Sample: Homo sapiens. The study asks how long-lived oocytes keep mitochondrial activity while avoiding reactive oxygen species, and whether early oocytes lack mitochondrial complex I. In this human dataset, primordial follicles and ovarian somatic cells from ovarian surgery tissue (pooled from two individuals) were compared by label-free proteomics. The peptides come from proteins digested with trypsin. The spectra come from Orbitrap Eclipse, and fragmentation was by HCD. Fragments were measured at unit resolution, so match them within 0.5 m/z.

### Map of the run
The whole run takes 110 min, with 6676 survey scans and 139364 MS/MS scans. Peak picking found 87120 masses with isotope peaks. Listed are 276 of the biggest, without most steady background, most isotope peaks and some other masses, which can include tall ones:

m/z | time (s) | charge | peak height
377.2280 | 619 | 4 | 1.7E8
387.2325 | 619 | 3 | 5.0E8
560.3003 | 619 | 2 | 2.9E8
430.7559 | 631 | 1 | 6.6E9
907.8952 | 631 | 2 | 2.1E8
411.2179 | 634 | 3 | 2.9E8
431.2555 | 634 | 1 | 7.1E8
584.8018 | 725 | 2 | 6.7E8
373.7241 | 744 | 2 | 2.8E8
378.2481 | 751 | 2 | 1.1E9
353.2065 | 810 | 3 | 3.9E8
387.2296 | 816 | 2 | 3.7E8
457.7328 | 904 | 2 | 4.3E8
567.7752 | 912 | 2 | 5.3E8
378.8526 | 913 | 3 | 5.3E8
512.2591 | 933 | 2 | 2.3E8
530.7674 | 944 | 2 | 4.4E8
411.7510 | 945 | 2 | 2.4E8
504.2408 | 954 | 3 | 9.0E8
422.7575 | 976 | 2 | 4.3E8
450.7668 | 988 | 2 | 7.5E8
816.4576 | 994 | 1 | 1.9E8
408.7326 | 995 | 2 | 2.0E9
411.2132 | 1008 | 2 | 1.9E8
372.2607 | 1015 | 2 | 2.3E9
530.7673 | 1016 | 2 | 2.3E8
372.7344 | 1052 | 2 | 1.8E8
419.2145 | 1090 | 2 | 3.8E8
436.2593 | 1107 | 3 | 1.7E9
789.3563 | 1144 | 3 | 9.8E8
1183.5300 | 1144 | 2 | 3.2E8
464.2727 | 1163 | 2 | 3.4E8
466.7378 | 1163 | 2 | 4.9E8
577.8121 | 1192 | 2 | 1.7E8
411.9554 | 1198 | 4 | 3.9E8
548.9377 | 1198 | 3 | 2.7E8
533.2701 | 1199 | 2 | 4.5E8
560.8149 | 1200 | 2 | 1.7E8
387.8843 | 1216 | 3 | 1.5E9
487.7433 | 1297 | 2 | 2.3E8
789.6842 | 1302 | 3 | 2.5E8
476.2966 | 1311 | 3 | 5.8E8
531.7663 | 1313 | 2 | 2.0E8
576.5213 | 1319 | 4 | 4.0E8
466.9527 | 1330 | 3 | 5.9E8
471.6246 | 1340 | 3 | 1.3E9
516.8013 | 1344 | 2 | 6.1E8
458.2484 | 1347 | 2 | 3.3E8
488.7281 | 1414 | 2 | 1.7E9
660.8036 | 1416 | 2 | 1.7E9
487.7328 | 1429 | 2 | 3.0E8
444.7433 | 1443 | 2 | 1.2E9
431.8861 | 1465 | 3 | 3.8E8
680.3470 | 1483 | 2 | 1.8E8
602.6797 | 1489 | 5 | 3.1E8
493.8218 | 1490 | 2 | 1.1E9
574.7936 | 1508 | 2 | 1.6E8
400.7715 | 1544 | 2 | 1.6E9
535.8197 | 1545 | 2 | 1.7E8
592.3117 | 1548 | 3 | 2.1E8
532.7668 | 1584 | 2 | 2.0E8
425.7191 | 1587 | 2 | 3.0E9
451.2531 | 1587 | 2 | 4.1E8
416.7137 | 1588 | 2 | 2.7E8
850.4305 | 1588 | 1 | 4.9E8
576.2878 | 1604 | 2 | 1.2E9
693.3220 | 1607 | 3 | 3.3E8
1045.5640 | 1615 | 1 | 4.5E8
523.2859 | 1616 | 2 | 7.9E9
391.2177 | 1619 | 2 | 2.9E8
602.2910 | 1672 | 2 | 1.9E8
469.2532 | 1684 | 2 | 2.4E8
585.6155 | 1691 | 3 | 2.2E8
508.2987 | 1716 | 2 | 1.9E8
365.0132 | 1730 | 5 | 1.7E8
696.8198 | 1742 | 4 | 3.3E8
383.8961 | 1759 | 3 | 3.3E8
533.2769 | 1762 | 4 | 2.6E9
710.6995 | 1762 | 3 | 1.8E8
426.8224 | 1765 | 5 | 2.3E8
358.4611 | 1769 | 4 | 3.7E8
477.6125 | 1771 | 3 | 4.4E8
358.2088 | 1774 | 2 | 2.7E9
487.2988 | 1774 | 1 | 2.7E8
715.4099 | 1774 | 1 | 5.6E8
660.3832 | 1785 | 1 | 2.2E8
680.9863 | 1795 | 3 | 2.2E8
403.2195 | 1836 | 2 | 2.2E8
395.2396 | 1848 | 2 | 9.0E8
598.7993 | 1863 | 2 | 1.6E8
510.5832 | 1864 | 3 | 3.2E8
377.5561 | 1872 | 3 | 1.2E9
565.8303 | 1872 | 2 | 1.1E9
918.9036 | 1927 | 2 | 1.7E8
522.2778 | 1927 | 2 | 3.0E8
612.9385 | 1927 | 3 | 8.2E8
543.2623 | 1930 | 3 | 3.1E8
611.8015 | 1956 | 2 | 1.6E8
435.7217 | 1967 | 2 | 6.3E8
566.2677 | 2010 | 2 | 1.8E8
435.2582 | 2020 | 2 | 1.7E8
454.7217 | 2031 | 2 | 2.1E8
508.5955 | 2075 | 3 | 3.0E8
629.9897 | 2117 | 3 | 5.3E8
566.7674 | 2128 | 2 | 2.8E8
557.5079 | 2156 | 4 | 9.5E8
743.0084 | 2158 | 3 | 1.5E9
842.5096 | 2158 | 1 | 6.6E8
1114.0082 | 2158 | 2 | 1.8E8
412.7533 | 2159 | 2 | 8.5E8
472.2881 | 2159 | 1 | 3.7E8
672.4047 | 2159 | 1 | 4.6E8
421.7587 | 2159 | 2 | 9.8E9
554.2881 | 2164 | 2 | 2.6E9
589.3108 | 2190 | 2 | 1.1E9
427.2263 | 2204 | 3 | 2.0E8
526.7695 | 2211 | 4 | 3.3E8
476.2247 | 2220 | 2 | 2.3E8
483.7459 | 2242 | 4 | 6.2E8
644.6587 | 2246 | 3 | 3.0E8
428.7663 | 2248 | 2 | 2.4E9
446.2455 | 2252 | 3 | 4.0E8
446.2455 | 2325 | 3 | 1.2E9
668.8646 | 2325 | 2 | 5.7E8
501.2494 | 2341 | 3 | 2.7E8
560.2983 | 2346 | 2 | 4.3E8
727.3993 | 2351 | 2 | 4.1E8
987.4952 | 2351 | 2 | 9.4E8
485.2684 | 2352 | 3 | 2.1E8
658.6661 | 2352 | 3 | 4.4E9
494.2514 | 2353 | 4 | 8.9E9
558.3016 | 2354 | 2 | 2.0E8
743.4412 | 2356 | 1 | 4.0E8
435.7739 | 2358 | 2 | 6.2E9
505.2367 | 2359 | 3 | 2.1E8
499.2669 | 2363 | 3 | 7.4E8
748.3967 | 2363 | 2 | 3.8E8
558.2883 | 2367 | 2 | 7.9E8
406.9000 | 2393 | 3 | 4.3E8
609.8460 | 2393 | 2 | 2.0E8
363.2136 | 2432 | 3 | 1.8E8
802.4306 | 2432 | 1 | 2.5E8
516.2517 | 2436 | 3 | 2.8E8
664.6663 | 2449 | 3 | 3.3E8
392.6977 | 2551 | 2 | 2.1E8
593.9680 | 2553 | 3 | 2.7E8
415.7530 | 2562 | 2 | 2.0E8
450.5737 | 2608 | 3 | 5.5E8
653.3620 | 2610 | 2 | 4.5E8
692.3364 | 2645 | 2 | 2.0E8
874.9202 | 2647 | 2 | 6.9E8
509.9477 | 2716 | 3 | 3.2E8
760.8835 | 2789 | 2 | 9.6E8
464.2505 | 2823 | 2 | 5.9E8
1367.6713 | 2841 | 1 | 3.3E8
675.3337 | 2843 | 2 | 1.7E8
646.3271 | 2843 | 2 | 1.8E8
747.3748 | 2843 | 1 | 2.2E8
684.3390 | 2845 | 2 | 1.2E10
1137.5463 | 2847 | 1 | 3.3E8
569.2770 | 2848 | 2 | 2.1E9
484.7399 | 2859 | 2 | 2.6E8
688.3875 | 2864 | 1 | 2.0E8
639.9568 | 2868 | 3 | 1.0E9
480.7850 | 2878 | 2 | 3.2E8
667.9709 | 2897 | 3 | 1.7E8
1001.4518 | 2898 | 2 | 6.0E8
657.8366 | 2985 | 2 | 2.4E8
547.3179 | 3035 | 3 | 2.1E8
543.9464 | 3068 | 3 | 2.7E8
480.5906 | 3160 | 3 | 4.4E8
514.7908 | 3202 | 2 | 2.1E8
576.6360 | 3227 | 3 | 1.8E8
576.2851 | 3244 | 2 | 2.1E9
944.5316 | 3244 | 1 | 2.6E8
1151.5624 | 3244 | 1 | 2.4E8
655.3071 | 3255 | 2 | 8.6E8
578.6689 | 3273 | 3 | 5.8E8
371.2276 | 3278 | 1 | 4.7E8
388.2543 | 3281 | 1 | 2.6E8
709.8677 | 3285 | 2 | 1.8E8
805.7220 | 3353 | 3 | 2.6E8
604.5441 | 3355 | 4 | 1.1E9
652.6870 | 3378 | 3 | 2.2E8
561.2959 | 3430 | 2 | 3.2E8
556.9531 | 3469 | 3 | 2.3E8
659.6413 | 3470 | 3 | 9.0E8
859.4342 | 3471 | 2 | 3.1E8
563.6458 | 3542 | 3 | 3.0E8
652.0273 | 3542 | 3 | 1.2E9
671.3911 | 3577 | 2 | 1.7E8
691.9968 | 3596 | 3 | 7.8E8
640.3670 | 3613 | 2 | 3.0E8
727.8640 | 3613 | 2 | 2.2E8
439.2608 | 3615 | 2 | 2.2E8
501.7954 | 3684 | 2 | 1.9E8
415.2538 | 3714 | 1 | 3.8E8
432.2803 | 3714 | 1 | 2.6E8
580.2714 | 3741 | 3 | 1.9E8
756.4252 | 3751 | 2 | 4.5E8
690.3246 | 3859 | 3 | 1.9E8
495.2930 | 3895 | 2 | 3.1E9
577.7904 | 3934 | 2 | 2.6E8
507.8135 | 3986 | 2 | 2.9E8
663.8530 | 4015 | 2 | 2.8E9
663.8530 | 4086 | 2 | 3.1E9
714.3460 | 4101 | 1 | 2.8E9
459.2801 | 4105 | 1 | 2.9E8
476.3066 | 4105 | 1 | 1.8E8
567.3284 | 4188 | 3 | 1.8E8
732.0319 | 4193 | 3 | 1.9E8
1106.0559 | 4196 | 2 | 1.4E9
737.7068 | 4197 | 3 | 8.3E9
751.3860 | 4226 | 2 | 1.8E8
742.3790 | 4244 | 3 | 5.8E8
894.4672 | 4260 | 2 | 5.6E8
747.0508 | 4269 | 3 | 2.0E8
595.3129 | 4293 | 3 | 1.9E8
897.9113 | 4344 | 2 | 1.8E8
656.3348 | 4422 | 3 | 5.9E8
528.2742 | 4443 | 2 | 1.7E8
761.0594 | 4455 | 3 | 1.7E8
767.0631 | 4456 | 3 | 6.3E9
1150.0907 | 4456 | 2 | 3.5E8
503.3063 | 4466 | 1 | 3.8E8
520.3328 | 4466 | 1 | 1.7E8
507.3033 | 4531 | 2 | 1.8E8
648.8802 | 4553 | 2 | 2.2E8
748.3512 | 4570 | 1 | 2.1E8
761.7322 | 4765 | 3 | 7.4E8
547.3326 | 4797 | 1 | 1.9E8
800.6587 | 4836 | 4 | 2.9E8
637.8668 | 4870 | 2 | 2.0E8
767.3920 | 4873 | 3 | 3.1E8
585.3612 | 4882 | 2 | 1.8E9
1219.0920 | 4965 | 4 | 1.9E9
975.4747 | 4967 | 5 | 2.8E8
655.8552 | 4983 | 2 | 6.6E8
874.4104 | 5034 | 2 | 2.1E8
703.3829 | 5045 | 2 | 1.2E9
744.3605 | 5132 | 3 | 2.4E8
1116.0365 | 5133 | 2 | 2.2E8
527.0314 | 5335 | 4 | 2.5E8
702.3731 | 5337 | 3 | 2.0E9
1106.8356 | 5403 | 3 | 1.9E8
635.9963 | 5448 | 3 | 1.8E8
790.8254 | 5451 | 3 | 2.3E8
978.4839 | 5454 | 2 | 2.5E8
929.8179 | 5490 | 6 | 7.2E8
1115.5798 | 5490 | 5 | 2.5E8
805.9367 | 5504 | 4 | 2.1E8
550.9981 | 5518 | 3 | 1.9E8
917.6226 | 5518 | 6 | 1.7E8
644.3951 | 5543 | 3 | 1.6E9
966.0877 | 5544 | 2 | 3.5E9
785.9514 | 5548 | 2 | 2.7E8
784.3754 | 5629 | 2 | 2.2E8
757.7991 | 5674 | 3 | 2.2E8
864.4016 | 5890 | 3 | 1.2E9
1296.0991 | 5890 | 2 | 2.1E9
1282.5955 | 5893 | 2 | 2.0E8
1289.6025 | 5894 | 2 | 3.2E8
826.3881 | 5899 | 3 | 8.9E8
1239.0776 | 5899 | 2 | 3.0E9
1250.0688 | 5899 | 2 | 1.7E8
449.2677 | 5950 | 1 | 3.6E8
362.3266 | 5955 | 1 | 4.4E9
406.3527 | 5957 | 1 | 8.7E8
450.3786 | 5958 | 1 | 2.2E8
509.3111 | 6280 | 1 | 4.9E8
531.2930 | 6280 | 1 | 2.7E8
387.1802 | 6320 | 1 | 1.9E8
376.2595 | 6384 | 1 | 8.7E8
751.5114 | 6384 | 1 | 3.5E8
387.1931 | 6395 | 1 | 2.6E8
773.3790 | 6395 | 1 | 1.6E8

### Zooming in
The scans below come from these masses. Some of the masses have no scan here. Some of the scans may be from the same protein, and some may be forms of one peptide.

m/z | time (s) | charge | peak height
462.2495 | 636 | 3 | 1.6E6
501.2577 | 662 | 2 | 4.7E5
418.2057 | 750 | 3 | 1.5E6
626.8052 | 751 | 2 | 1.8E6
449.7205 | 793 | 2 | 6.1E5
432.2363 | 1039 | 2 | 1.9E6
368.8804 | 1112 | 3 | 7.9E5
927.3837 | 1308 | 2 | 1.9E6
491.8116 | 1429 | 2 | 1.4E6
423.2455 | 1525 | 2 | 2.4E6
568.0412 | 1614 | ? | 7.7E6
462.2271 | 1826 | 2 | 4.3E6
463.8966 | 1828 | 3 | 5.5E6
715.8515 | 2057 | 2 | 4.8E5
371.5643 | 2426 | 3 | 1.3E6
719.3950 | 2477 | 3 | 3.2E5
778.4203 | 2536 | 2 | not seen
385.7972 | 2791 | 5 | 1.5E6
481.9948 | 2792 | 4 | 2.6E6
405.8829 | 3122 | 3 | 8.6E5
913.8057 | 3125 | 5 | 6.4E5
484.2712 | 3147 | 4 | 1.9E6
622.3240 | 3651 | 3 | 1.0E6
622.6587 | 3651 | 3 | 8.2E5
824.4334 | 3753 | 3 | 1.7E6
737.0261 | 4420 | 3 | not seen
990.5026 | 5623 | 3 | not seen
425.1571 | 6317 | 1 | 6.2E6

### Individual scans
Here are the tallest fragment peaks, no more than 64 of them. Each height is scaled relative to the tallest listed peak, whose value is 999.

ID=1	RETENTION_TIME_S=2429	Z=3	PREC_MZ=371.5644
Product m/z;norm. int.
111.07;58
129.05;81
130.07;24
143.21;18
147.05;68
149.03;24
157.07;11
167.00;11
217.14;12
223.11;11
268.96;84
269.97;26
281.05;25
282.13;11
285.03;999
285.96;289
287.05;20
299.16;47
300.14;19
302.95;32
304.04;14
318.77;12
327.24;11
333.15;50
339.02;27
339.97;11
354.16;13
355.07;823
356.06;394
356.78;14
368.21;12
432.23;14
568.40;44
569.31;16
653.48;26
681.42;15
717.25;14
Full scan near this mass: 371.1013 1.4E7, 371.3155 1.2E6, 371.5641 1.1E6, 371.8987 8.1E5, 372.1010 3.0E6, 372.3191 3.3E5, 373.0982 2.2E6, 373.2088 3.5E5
Interpreted peaks: 147.05 y1 +K, 333.15 y3 +GE, 568.40 b5, 285.03 b5^2, 681.42 b6 +L, 129.05 y1-18, 569.31 b5 13C
Candidate peptides: {"ALRLNLVGEK": "strong"}

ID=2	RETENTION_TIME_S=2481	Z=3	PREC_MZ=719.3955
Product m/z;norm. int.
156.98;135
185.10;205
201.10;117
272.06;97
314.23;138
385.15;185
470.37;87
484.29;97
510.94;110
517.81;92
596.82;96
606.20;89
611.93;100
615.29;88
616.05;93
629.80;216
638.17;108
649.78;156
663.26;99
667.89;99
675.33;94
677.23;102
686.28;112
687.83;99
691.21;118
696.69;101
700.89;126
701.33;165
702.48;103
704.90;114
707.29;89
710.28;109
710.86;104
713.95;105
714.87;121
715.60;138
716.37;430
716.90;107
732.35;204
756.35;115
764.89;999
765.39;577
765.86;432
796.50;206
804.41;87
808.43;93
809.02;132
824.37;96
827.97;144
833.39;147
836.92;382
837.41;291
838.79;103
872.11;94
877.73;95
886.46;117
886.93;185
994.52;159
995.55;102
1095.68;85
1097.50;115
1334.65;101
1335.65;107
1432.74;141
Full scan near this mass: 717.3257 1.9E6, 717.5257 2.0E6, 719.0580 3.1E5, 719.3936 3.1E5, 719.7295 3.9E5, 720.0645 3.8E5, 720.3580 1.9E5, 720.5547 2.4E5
Interpreted peaks: 796.50 y7, 994.52 y9 +PT, 1095.68 y10 +T, 1334.65 y13 +PAA, 667.89 y13^2, 716.37 y14^2 +P, 764.89 y15^2 +P, 808.43 y16^2 +S, 836.92 y17^2 +G, 886.93 y18^2 +V, 615.29 y19^3 +A, 185.10 b2 +LA, 314.23 b3 +E, 385.15 b4 +A, 484.29 b5 +V, 804.41 b9-18, 707.29 b8-18 or y14-18^2, 995.55 y9 13C
Candidate peptides: {"LAEAVGSPPPAATPTPTPPTRK": "very strong"}

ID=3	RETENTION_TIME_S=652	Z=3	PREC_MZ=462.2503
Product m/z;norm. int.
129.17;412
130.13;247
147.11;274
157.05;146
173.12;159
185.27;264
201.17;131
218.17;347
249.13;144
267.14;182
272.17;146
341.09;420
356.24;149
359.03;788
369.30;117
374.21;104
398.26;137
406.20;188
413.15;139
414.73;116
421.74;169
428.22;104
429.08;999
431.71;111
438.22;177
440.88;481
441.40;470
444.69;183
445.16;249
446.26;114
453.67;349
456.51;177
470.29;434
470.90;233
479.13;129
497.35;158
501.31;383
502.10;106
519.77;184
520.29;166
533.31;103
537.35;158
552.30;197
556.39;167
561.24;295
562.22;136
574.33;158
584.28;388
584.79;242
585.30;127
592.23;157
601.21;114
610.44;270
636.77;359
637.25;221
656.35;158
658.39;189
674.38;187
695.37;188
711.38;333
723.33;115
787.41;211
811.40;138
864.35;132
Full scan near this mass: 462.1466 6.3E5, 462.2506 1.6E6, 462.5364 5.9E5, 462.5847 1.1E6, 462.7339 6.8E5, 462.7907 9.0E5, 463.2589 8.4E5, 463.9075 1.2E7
Interpreted peaks: 147.11 y1 +K, 218.17 y2 +A, 574.33 y5 +QVE, 711.38 y6 +H, 356.24 y6^2, 561.24 b5, 674.38 b6 +I, 811.40 b7 +H, 406.20 b7^2, 470.29 b8^2 +Q, 519.77 b9^2 +V, 584.28 b10^2 +E, 201.17 y2-17, 428.22 y4-18, 445.16 b4-17, 129.17 a1 or y1-18, 456.51 precursor-18^3, 562.22 b5 13C
Candidate peptides: {"RTGM[Oxidation]VIHQVEAK": "very strong"}

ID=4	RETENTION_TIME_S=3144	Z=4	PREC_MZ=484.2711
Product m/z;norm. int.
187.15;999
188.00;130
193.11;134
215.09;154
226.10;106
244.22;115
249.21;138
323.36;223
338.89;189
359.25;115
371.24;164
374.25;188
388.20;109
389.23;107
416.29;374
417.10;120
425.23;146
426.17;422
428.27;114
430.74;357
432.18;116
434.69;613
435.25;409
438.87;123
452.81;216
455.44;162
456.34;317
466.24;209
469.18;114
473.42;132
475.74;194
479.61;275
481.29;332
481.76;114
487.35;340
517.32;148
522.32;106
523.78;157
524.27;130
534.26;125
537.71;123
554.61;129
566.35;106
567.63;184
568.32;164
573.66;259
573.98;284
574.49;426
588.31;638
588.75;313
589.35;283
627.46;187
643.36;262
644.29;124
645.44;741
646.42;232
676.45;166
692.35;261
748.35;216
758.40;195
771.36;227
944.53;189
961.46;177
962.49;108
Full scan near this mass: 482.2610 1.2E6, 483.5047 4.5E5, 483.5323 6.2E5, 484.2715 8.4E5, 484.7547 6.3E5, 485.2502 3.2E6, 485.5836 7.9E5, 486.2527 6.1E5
Interpreted peaks: 416.29 y3 +LRK, 487.35 y4 +A, 645.44 y6 +GT, 758.40 y7 +L, 944.53 y9 +GE, 215.09 b2 +DV, 523.78 b10^2, 588.75 b11^2 +E, 187.15 a2, 244.22 y4^2 or a3, 522.32 y10^2 or y14^3, 627.46 y6-18 or y12-18^2, 479.61 precursor-18^4, 417.10 y3 13C, 646.42 y6 13C
Candidate peptides: {"DVGPHRDLVGELGTALRK with an M+1 precursor": "very strong"}

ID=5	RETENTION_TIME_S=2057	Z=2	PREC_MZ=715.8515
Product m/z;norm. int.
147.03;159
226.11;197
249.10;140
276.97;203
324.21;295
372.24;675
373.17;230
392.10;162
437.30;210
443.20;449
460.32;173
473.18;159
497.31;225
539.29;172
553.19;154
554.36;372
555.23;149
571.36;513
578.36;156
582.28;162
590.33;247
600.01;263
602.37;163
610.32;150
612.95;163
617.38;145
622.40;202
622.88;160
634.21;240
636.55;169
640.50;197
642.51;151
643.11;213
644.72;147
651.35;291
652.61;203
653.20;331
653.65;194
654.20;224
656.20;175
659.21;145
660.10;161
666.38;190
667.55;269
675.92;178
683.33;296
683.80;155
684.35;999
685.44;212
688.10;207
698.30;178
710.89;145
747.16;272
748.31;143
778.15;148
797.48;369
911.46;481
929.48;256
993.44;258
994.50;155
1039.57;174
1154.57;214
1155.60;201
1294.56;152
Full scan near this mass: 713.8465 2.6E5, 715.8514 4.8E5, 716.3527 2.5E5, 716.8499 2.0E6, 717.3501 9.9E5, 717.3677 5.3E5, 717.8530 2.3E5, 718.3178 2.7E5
Interpreted peaks: 147.03 y1 +K, 372.24 y3 +PQ, 443.20 y4 +A, 571.36 y5 +Q, 684.35 y6 +I, 797.48 y7 +I, 911.46 y8 +N, 1039.57 y9 +Q, 1154.57 y10 +D, 642.51 y11^2 +E, 276.97 b2 +M[Oxidation]E, 392.10 b3 +D, 634.21 b5 +QN, 747.16 b6 +I, 553.19 y5-18, 249.10 a2, 373.17 y3 13C, 685.44 y6 13C, 748.31 b6 13C
Candidate peptides: {"M[Oxidation]EDQNIIQAPQK": "very strong"}

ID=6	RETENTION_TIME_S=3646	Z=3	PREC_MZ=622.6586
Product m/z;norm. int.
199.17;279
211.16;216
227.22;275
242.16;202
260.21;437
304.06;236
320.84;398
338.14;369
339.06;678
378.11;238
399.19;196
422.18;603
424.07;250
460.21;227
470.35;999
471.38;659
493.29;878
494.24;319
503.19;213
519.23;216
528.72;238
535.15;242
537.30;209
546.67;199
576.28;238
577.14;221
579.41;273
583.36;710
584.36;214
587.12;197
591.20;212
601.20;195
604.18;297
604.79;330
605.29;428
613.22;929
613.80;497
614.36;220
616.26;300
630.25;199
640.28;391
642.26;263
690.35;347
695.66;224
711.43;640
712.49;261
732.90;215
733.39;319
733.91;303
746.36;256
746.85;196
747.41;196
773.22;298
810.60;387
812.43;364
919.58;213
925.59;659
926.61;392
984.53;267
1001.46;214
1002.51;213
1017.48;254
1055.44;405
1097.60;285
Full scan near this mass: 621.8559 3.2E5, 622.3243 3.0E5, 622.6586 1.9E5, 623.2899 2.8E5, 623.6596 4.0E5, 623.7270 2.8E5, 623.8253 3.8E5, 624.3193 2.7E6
Interpreted peaks: 260.21 y2 +LK, 470.35 y4 +PL, 583.36 y5 +L, 711.43 y6 +Q, 810.60 y7 +V, 925.59 y8 +D, 613.22 y11^2 +DGQ, 422.18 b5, 493.29 b6 +A, 640.28 b7 +M[Oxidation], 320.84 b7^2, 378.11 b8^2 +D, 812.43 b9 +G, 1055.44 b11 +QD, 642.26 b13^2 +VQ, 746.85 b15^2 +LP, 242.16 y2-18, 494.24 b6 13C, 584.36 y5 13C, 712.49 y6 13C, 926.61 y8 13C
Candidate peptides: {"HGAGVAM[Oxidation]DGQDVQLPLLK with an M+1 precursor": "very strong"}

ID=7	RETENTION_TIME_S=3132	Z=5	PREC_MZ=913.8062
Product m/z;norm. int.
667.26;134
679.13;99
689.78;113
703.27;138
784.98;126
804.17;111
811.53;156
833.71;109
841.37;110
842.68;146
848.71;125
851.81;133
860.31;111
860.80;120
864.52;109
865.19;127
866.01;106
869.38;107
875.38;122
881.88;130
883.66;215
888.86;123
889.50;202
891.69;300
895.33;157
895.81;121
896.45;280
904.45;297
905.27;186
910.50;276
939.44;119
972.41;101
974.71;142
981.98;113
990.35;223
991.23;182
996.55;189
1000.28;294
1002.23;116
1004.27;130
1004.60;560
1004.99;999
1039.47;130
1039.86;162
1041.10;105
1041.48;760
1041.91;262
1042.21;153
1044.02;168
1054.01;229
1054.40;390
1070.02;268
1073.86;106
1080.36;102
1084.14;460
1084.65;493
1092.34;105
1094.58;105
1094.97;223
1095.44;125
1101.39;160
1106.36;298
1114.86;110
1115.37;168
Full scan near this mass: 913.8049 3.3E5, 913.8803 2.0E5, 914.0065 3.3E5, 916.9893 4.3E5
Interpreted peaks: no ion series assigned
Candidate peptides: no confident match

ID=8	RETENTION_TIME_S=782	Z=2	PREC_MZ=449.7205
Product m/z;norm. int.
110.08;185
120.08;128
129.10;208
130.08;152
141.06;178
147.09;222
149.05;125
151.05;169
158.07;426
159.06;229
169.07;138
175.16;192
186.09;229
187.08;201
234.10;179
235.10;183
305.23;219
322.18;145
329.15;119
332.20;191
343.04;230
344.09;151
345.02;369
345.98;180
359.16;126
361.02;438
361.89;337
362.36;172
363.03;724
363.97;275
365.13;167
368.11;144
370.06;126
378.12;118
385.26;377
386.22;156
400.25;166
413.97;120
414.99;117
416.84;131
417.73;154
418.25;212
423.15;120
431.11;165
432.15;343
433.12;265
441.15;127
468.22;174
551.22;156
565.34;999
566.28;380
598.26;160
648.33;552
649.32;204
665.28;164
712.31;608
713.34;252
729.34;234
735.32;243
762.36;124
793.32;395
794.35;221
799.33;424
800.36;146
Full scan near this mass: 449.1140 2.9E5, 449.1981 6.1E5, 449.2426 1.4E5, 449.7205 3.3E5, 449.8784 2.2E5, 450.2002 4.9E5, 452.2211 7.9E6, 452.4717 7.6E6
Interpreted peaks: 147.09 y1 +K, 234.10 y2 +S, 305.23 y3 +A, 468.22 y4 +Y, 565.34 y5 +P, 712.31 y6 +M[Oxidation], 799.33 y7 +S, 400.25 y7^2, 187.08 b2 +VS, 431.11 b4 +M[Oxidation]P, 665.28 b6 +YA, 129.10 y1-18, 169.07 b2-18, 566.28 y5 13C, 713.34 y6 13C, 800.36 y7 13C
Candidate peptides: {"VSM[Oxidation]PYASK": "very strong"}

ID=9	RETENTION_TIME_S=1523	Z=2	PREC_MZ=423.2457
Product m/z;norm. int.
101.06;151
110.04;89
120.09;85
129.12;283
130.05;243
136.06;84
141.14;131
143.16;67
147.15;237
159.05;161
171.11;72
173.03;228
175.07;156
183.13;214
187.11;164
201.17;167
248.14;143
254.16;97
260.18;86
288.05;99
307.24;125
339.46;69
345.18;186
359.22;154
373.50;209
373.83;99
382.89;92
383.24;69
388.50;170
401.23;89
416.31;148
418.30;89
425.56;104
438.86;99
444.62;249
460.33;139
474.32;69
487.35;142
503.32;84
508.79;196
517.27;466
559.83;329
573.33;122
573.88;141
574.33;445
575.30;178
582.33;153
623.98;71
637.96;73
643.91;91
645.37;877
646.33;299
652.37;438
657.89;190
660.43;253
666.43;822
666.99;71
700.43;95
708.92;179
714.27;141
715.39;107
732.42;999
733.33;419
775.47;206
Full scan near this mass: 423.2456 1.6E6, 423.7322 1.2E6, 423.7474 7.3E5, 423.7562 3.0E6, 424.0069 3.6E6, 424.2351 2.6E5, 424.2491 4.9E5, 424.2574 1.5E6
Interpreted peaks: 175.07 y1 +R, 359.22 y3 +AL, 517.27 y5 +SA, 574.33 y6 +G, 645.37 y7 +A, 732.42 y8 +S, 201.17 b2 +LS, 416.31 b5 +AGS, 487.35 b6 +A, 183.13 b2-18, 254.16 b3-18, 173.03 a2, 575.30 y6 13C, 646.33 y7 13C, 733.33 y8 13C
Candidate peptides: {"LSAGSAALR": "very strong"}

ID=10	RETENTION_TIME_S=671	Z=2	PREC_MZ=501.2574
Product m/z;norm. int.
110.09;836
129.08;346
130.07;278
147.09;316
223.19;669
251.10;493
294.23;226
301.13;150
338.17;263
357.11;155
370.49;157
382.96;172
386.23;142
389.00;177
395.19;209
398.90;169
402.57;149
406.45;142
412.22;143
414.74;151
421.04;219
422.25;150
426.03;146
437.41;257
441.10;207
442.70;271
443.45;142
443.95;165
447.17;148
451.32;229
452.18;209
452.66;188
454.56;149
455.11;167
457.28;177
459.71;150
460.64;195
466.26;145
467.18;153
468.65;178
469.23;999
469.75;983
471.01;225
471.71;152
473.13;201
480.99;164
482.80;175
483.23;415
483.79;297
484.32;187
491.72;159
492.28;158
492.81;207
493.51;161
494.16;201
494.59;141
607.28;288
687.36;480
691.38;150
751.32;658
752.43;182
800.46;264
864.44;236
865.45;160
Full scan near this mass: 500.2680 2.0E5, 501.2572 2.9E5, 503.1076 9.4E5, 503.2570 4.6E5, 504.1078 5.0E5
Interpreted peaks: 147.09 y1 +K, 294.23 y2 +M[Oxidation], 395.19 y3 +T, 751.32 y6 +NEL, 864.44 y7 +I, 251.10 b2 +HI, 494.16 b4 +NE, 607.28 b5 +L, 129.08 y1-18, 223.19 a2, 492.28 precursor-18^2, 752.43 y6 13C, 865.45 y7 13C
Candidate peptides: {"HINELTM[Oxidation]K": "very strong"}

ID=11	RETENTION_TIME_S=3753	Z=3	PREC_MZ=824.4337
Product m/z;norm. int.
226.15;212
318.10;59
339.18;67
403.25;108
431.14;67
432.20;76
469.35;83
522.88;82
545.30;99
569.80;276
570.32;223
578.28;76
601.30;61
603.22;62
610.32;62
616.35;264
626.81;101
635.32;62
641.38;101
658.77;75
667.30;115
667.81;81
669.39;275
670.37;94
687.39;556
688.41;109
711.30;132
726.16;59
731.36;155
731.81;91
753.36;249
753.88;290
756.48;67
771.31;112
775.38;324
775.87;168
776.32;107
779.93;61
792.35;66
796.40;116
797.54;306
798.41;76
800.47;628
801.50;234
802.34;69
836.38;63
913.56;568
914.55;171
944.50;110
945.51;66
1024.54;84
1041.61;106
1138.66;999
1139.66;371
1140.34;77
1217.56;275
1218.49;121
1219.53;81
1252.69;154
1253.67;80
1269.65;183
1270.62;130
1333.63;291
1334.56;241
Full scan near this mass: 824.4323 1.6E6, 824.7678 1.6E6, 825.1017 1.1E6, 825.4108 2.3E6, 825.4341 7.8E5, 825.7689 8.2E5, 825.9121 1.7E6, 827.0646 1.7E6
Interpreted peaks: 432.20 y3 +QER, 545.30 y4 +L, 616.35 y5 +A, 687.39 y6 +A, 800.47 y7 +L, 913.56 y8 +I, 1041.61 y9 +Q, 1138.66 y10 +P, 569.80 y10^2, 1252.69 y11 +N, 626.81 y11^2, 469.35 b4, 570.32 b5 +T, 669.39 b6 +V, 797.54 b7 +Q, 944.50 b8 +M[Oxidation], 610.32 b10^2 +M[Oxidation]Q, 1333.63 b11 +N, 667.30 b11^2, 779.93 b13^2 +PQ, 836.38 b14^2 +I, 1024.54 y9-17, 339.18 b3-17, 601.30 b10-18^2, 1140.34 b20-18^2, 641.38 a6, 688.41 y6 13C, 798.41 b7 13C, 801.50 y7 13C, 914.55 y8 13C, 945.51 b8 13C, 1139.66 y10 13C, 1253.67 y11 13C, 1334.56 b11 13C
Candidate peptides: {"ARQLTVQM[Oxidation]M[Oxidation]QNPQILAALQER": "very strong"}

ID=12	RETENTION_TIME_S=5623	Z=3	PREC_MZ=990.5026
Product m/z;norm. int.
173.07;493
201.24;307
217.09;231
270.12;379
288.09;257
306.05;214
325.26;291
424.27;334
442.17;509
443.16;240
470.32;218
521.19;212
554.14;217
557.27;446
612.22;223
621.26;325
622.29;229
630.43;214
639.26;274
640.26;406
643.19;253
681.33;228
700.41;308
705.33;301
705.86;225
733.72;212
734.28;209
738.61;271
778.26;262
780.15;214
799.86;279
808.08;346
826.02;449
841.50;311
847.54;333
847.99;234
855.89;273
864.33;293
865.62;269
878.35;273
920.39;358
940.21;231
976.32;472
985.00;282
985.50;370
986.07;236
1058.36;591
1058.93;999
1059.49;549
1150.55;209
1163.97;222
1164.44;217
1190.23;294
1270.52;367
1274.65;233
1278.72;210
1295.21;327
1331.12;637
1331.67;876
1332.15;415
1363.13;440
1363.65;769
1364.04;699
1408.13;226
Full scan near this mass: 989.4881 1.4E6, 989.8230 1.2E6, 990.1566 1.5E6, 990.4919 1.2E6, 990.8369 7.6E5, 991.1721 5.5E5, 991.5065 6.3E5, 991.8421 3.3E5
Interpreted peaks: 985.50 b8, 705.33 b11^2 +FYN, 799.86 b13^2 +TS, 855.89 b14^2 +I, 920.39 b15^2 +E, 1058.93 b17^2 +EM[Oxidation], 1163.97 b19^2 +PL, 1270.52 b21^2 +NV, 1363.65 b23^2 +AD, 1278.72 b10-17, 738.61 b18^3 or b6-17
Candidate peptides: {"RTLRDIETFYNTSIEEM[Oxidation]PLNVADLI": "very strong"}

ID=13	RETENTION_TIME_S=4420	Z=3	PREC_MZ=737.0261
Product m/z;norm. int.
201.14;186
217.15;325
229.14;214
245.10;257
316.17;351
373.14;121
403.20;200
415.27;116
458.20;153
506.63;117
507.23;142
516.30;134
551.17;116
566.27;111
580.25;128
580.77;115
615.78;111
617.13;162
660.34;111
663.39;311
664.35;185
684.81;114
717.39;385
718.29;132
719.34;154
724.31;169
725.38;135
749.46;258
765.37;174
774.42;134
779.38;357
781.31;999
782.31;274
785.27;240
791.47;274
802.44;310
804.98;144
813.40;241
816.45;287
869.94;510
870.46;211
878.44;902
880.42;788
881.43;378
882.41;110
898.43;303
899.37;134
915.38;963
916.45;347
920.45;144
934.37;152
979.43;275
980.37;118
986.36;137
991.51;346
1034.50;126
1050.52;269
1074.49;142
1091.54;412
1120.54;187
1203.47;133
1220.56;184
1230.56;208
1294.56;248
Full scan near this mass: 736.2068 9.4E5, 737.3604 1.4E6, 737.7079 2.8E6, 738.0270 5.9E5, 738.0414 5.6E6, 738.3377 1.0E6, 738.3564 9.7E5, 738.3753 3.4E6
Interpreted peaks: 724.31 y6, 781.31 y7 +G, 880.42 y8 +V, 979.43 y9 +V, 1050.52 y10 +A, 1294.56 y12 +PF, 617.13 b6, 802.44 b8 +GQ, 915.38 b9 +L, 507.23 b10^2 +P, 580.25 b11^2 +F, 1230.56 b12 +A, 615.78 b12^2, 229.14 y2-17, 785.27 b8-17, 898.43 b9-17, 782.31 y7 13C, 881.43 y8 13C, 899.37 b9-17 13C, 916.45 b9 13C, 980.37 y9 13C
Candidate peptides: {"VNAAM[Oxidation]NGQLPFAVVGSM[Oxidation]DEVK": "strong"}

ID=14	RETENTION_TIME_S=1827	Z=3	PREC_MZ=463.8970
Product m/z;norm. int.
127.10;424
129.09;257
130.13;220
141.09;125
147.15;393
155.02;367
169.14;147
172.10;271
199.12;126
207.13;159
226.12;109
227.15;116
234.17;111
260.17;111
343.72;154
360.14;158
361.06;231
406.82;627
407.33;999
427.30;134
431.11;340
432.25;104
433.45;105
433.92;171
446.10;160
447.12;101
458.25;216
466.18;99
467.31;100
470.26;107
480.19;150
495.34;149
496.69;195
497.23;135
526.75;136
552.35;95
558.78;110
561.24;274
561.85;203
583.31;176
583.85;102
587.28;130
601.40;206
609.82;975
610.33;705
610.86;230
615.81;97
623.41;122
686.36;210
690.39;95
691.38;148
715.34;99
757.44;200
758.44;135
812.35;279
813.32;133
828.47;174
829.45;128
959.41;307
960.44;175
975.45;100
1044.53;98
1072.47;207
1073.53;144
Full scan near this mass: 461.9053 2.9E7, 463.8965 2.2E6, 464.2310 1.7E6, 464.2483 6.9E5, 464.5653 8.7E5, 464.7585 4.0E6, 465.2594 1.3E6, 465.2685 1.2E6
Interpreted peaks: 147.15 y1 +K, 260.17 y2 +L, 407.33 y3 +F, 496.69 y8^2, 561.24 y9^2 +E, 609.82 y10^2 +P, 172.10 b2 +GN, 129.09 y1-18, 155.02 b2-17, 458.25 precursor-18^3
Candidate peptides: {"GNPEEARNDFLK": "very strong"}

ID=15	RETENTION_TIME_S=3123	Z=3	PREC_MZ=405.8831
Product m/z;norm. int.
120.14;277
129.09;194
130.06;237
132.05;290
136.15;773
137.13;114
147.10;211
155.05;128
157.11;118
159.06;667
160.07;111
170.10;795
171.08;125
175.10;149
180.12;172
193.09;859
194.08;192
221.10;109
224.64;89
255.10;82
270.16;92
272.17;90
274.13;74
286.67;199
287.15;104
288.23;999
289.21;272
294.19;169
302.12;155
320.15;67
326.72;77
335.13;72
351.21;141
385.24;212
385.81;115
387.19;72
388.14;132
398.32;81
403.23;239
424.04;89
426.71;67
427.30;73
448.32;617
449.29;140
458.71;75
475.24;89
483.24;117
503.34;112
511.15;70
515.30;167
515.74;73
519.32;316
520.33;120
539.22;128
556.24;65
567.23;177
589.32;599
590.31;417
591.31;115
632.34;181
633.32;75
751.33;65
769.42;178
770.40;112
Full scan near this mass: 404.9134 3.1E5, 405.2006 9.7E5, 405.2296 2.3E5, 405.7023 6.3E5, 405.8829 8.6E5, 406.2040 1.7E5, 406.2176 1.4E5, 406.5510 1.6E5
Interpreted peaks: 147.10 y1 +K, 294.19 y2 +F, 351.21 y3 +G, 448.32 y4 +P, 519.32 y5 +A, 632.34 y6 +L, 769.42 y7 +H, 458.71 y8^2 +M[Oxidation], 515.30 y9^2 +L, 129.09 y1-18, 130.06 y1-17, 272.17 a2, 556.24 a4, 120.14 F immonium, 159.06 W immonium, 449.29 y4 13C, 520.33 y5 13C, 633.32 y6 13C, 770.40 y7 13C
Candidate peptides: {"WLM[Oxidation]HLAPGFK": "very strong"}

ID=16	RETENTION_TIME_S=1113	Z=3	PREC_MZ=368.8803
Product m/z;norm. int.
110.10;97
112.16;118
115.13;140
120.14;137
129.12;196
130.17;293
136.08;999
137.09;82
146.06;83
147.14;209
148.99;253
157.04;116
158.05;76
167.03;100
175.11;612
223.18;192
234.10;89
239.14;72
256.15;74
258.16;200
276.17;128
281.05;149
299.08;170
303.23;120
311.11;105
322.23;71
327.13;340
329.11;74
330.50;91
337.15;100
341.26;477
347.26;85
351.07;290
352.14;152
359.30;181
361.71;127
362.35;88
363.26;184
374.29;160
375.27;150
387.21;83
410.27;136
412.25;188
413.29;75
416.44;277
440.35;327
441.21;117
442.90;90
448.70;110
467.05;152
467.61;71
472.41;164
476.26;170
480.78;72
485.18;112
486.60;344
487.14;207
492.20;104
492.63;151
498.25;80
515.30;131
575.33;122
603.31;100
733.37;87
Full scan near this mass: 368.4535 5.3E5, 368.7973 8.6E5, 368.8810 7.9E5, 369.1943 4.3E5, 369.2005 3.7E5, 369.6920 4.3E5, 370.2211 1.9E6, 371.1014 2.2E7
Interpreted peaks: 175.11 y1 +R, 303.23 y3 +GA, 374.29 y4 +A, 341.26 b3 +RLA, 440.35 b4 +V, 603.31 b5 +Y, 129.12 a1, 136.08 Y immonium, 441.21 b4 13C
Candidate peptides: {"RLAVYQAGAR": "strong"}

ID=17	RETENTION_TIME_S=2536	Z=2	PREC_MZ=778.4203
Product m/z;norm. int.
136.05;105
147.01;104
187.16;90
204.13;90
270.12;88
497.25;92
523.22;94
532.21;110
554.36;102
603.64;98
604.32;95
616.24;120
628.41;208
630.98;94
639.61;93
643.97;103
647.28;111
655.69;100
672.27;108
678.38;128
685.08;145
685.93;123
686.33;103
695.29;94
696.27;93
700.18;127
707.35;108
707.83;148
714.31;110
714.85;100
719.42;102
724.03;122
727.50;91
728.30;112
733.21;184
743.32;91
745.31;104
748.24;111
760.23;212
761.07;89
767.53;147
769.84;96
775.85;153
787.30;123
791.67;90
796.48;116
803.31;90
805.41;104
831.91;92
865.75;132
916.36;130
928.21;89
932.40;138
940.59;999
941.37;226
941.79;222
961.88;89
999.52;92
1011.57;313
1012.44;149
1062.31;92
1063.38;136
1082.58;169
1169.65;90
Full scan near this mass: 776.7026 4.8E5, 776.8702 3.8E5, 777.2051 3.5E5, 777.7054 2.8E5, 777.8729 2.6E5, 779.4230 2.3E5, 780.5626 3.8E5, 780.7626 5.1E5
Interpreted peaks: 147.01 y1 +K, 628.41 y6, 940.59 y9 +PSQ, 1011.57 y10 +A, 1082.58 y11 +A, 1169.65 y12 +S, 616.24 b7, 695.29 b8-18, 1012.44 y10 13C
Candidate peptides: {"LGESSAAPSQPITAVK": "strong"}

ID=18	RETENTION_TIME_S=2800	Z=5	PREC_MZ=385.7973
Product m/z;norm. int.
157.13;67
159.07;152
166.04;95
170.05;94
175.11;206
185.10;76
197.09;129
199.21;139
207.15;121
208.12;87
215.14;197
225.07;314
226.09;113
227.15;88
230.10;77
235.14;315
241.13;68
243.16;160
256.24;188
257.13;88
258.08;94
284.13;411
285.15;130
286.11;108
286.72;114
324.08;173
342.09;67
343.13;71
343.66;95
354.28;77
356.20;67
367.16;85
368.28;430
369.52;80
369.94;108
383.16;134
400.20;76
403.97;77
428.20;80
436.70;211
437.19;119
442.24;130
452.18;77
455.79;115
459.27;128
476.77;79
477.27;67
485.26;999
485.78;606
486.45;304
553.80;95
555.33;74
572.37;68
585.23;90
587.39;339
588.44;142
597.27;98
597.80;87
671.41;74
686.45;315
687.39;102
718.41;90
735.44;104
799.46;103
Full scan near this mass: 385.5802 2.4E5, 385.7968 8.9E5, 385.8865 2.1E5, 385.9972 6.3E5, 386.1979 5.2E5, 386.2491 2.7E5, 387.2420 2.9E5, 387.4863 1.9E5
Interpreted peaks: 175.11 y1 +R, 459.27 y4 +AGR, 230.10 y4^2, 572.37 y5 +L, 286.72 y5^2, 735.44 y6 +Y, 368.28 y6^2, 485.26 y8^2 +PH, 324.08 y8^3, 553.80 y9^2 +H, 597.27 y10^2 +S, 284.13 b2 +PW, 383.16 b3 +V, 585.23 b5 +SD, 157.13 y1-18, 555.33 y5-17, 718.41 y6-17, 159.07 W immonium
Candidate peptides: {"PWVSDFSHPHYLAGRR": "very strong"}

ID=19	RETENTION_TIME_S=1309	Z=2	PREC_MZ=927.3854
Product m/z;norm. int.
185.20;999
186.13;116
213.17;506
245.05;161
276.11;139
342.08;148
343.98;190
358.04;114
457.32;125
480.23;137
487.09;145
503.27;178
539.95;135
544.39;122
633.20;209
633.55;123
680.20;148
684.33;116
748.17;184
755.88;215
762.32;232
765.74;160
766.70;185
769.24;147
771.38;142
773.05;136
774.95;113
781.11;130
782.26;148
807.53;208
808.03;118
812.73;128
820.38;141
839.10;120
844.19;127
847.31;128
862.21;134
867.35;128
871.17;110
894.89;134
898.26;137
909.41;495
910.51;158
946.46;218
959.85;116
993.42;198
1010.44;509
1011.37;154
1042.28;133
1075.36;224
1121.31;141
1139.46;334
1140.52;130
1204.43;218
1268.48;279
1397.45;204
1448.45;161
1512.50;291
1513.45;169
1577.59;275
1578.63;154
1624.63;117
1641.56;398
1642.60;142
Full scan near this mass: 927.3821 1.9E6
Interpreted peaks: 276.11 y2 +EK, 633.20 y5 +NNE, 762.32 y6 +E, 909.41 y7 +M[Oxidation], 1010.44 y8 +T, 1139.46 y9 +E, 1268.48 y10 +E, 1397.45 y11 +E, 1512.50 y12 +D, 1641.56 y13 +E, 213.17 b2 +IV, 342.08 b3 +E, 457.32 b4 +D, 993.42 y8-17, 185.20 a2, 910.51 y7 13C, 1011.37 y8 13C, 1140.52 y9 13C, 1513.45 y12 13C, 1642.60 y13 13C
Candidate peptides: {"IVEDEEETM[Oxidation]ENNEEK": "very strong"}

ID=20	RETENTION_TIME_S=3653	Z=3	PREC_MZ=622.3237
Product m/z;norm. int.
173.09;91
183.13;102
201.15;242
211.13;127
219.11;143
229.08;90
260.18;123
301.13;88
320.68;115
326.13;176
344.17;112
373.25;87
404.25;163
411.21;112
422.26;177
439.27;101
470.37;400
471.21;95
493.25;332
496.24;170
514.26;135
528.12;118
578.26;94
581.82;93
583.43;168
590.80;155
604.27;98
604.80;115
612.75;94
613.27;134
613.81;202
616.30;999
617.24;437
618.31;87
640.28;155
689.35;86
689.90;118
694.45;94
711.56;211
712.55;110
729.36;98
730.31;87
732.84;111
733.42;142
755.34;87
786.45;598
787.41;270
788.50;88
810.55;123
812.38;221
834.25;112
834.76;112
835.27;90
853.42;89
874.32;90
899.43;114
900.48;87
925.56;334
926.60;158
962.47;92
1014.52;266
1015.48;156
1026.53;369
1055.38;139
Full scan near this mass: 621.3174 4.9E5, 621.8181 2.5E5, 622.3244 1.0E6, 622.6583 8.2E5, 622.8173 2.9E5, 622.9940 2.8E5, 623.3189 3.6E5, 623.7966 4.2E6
Interpreted peaks: 260.18 y2 +LK, 373.25 y3 +L, 470.37 y4 +P, 583.43 y5 +L, 711.56 y6 +Q, 810.55 y7 +V, 925.56 y8 +D, 613.81 y11^2 +DGQ, 422.26 b5, 493.25 b6 +A, 640.28 b7 +M[Oxidation], 320.68 b7^2, 755.34 b8 +D, 812.38 b9 +G, 1055.38 b11 +QD, 528.12 b11^2, 694.45 y6-17, 404.25 b5-18, 689.35 b14-18^2, 616.30 precursor-18^3, 471.21 y4 13C, 712.55 y6 13C, 926.60 y8 13C
Candidate peptides: {"HGAGVAM[Oxidation]DGQDVQLPLLK": "very strong"}

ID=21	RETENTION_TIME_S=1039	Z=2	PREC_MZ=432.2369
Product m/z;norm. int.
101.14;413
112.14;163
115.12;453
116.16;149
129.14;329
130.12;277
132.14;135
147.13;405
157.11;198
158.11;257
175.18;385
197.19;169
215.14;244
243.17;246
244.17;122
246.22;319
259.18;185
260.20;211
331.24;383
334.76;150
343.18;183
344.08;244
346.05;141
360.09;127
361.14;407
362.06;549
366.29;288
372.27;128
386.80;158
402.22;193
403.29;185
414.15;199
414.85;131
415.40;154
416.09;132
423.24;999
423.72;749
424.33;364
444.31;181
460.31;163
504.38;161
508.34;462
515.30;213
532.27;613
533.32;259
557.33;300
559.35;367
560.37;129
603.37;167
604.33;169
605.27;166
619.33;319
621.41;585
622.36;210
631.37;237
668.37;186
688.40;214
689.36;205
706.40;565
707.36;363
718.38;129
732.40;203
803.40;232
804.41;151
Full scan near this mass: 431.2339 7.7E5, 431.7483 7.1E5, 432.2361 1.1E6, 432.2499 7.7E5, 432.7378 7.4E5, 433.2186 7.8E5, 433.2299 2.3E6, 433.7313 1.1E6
Interpreted peaks: 147.13 y1 +K, 260.20 y2 +L, 361.14 y3 +T, 508.34 y4 +M[Oxidation], 621.41 y5 +I, 115.12 b2 +GG, 243.17 b3 +Q, 604.33 b6 +IM[Oxidation]T, 129.14 y1-18, 603.37 y5-18, 732.40 y6-17, 215.14 a3, 423.24 precursor-18^2, 622.36 y5 13C
Candidate peptides: {"GGQIM[Oxidation]TLK": "very strong"}

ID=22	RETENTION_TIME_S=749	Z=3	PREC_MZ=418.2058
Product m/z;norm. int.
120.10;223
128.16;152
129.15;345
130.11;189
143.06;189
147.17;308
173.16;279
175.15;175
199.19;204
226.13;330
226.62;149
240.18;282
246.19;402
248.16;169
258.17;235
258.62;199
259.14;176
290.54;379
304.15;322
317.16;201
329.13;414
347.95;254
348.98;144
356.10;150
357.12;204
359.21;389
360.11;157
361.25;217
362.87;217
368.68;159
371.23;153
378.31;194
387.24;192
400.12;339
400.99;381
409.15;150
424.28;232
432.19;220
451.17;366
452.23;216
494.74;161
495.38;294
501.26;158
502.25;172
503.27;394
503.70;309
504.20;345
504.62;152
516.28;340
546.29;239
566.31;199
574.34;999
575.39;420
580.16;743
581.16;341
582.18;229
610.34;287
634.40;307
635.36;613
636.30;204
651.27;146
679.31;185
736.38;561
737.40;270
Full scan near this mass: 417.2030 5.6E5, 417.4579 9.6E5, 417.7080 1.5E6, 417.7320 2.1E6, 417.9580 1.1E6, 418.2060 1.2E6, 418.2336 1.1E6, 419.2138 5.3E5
Interpreted peaks: 147.17 y1 +K, 246.19 y2 +V, 361.25 y3 +D, 432.19 y4 +A, 503.27 y5 +A, 574.34 y6 +A, 304.15 b2 +RM[Oxidation], 451.17 b3 +M[Oxidation], 226.13 b3^2, 580.16 b4 +E, 290.54 b4^2, 679.31 b5 +V, 495.38 b9-18^2, 129.15 a1 or y1-18, 575.39 y6 13C, 581.16 b4 13C
Candidate peptides: {"RM[Oxidation]M[Oxidation]EVAAADVK": "very strong"}

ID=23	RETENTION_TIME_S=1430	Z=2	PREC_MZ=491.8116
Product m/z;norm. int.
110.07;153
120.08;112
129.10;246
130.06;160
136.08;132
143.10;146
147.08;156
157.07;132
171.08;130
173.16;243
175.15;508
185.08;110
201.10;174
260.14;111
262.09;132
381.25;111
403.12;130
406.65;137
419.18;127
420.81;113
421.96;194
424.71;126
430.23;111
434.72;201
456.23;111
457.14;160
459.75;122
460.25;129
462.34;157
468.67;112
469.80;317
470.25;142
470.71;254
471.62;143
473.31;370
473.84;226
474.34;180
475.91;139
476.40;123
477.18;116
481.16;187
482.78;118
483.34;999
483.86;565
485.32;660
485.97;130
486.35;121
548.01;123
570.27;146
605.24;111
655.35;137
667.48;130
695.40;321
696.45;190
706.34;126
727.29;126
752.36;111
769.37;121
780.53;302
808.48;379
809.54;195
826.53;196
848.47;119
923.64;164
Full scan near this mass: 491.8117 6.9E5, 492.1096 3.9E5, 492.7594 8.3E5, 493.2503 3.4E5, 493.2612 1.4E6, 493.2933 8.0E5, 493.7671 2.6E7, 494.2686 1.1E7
Interpreted peaks: 175.15 y1 +R, 826.53 y7, 485.32 b4, 695.40 b6 +PL, 808.48 b7 +L, 129.10 a1, 482.78 precursor-18^2, 696.45 b6 13C
Candidate peptides: {"RVQTPLLR": "moderate", "REIKAPIR": "very weak"}

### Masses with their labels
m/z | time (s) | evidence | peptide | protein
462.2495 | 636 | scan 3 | RTGM[Oxidation]VIHQVEAK | SPIN1 (or a close relative)
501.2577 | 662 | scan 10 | HINELTM[Oxidation]K | TBC1D17
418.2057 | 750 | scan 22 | RM[Oxidation]M[Oxidation]EVAAADVK | CNDP2
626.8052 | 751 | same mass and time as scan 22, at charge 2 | RM[Oxidation]M[Oxidation]EVAAADVK | CNDP2
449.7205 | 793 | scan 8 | VSM[Oxidation]PYASK | VWF
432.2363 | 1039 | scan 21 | GGQIM[Oxidation]TLK | VWF
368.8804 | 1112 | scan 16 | RLAVYQAGAR | APOE
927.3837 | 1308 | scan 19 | IVEDEEETM[Oxidation]ENNEEK | BCLAF1
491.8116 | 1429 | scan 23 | RVQTPLLR (uncertain) | -
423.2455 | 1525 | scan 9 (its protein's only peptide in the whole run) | LSAGSAALR | FBXO15 (rests on one peptide)
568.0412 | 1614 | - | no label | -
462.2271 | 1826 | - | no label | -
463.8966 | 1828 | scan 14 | GNPEEARNDFLK | BDH2
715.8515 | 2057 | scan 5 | M[Oxidation]EDQNIIQAPQK | WASHC2A (or a close relative)
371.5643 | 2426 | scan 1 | ALRLNLVGEK | TMA16
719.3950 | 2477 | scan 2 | LAEAVGSPPPAATPTPTPPTRK | EPN1
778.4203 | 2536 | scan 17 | LGESSAAPSQPITAVK | YLPM1
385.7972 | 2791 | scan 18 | PWVSDFSHPHYLAGRR | CNDP2
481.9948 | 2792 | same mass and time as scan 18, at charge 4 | PWVSDFSHPHYLAGRR | CNDP2
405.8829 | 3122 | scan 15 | WLM[Oxidation]HLAPGFK | C11orf68
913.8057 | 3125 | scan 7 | no label | -
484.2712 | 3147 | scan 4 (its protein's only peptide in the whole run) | DVGPHRDLVGELGTALRK with an M+1 precursor | FUCA1 (rests on one peptide)
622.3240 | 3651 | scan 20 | HGAGVAM[Oxidation]DGQDVQLPLLK | VWF
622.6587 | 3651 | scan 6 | HGAGVAM[Oxidation]DGQDVQLPLLK with an M+1 precursor | VWF
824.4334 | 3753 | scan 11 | ARQLTVQM[Oxidation]M[Oxidation]QNPQILAALQER | NAP1L1
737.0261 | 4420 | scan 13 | VNAAM[Oxidation]NGQLPFAVVGSM[Oxidation]DEVK | SEPTIN10
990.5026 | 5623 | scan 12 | RTLRDIETFYNTSIEEM[Oxidation]PLNVADLI | EIF4A1
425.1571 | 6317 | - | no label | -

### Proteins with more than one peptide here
- Scans 6, 8, 20 and 21: 3 peptides of von Willebrand factor (VWF, P04275). These scans cover residues 109-116, 460-477 and 2655-2662 of its 2813 residues.
- Scans 18 and 22: 2 peptides of Cytosolic non-specific dipeptidase (CNDP2, Q96KP4). These scans cover residues 43-53 and 384-399 of its 475 residues.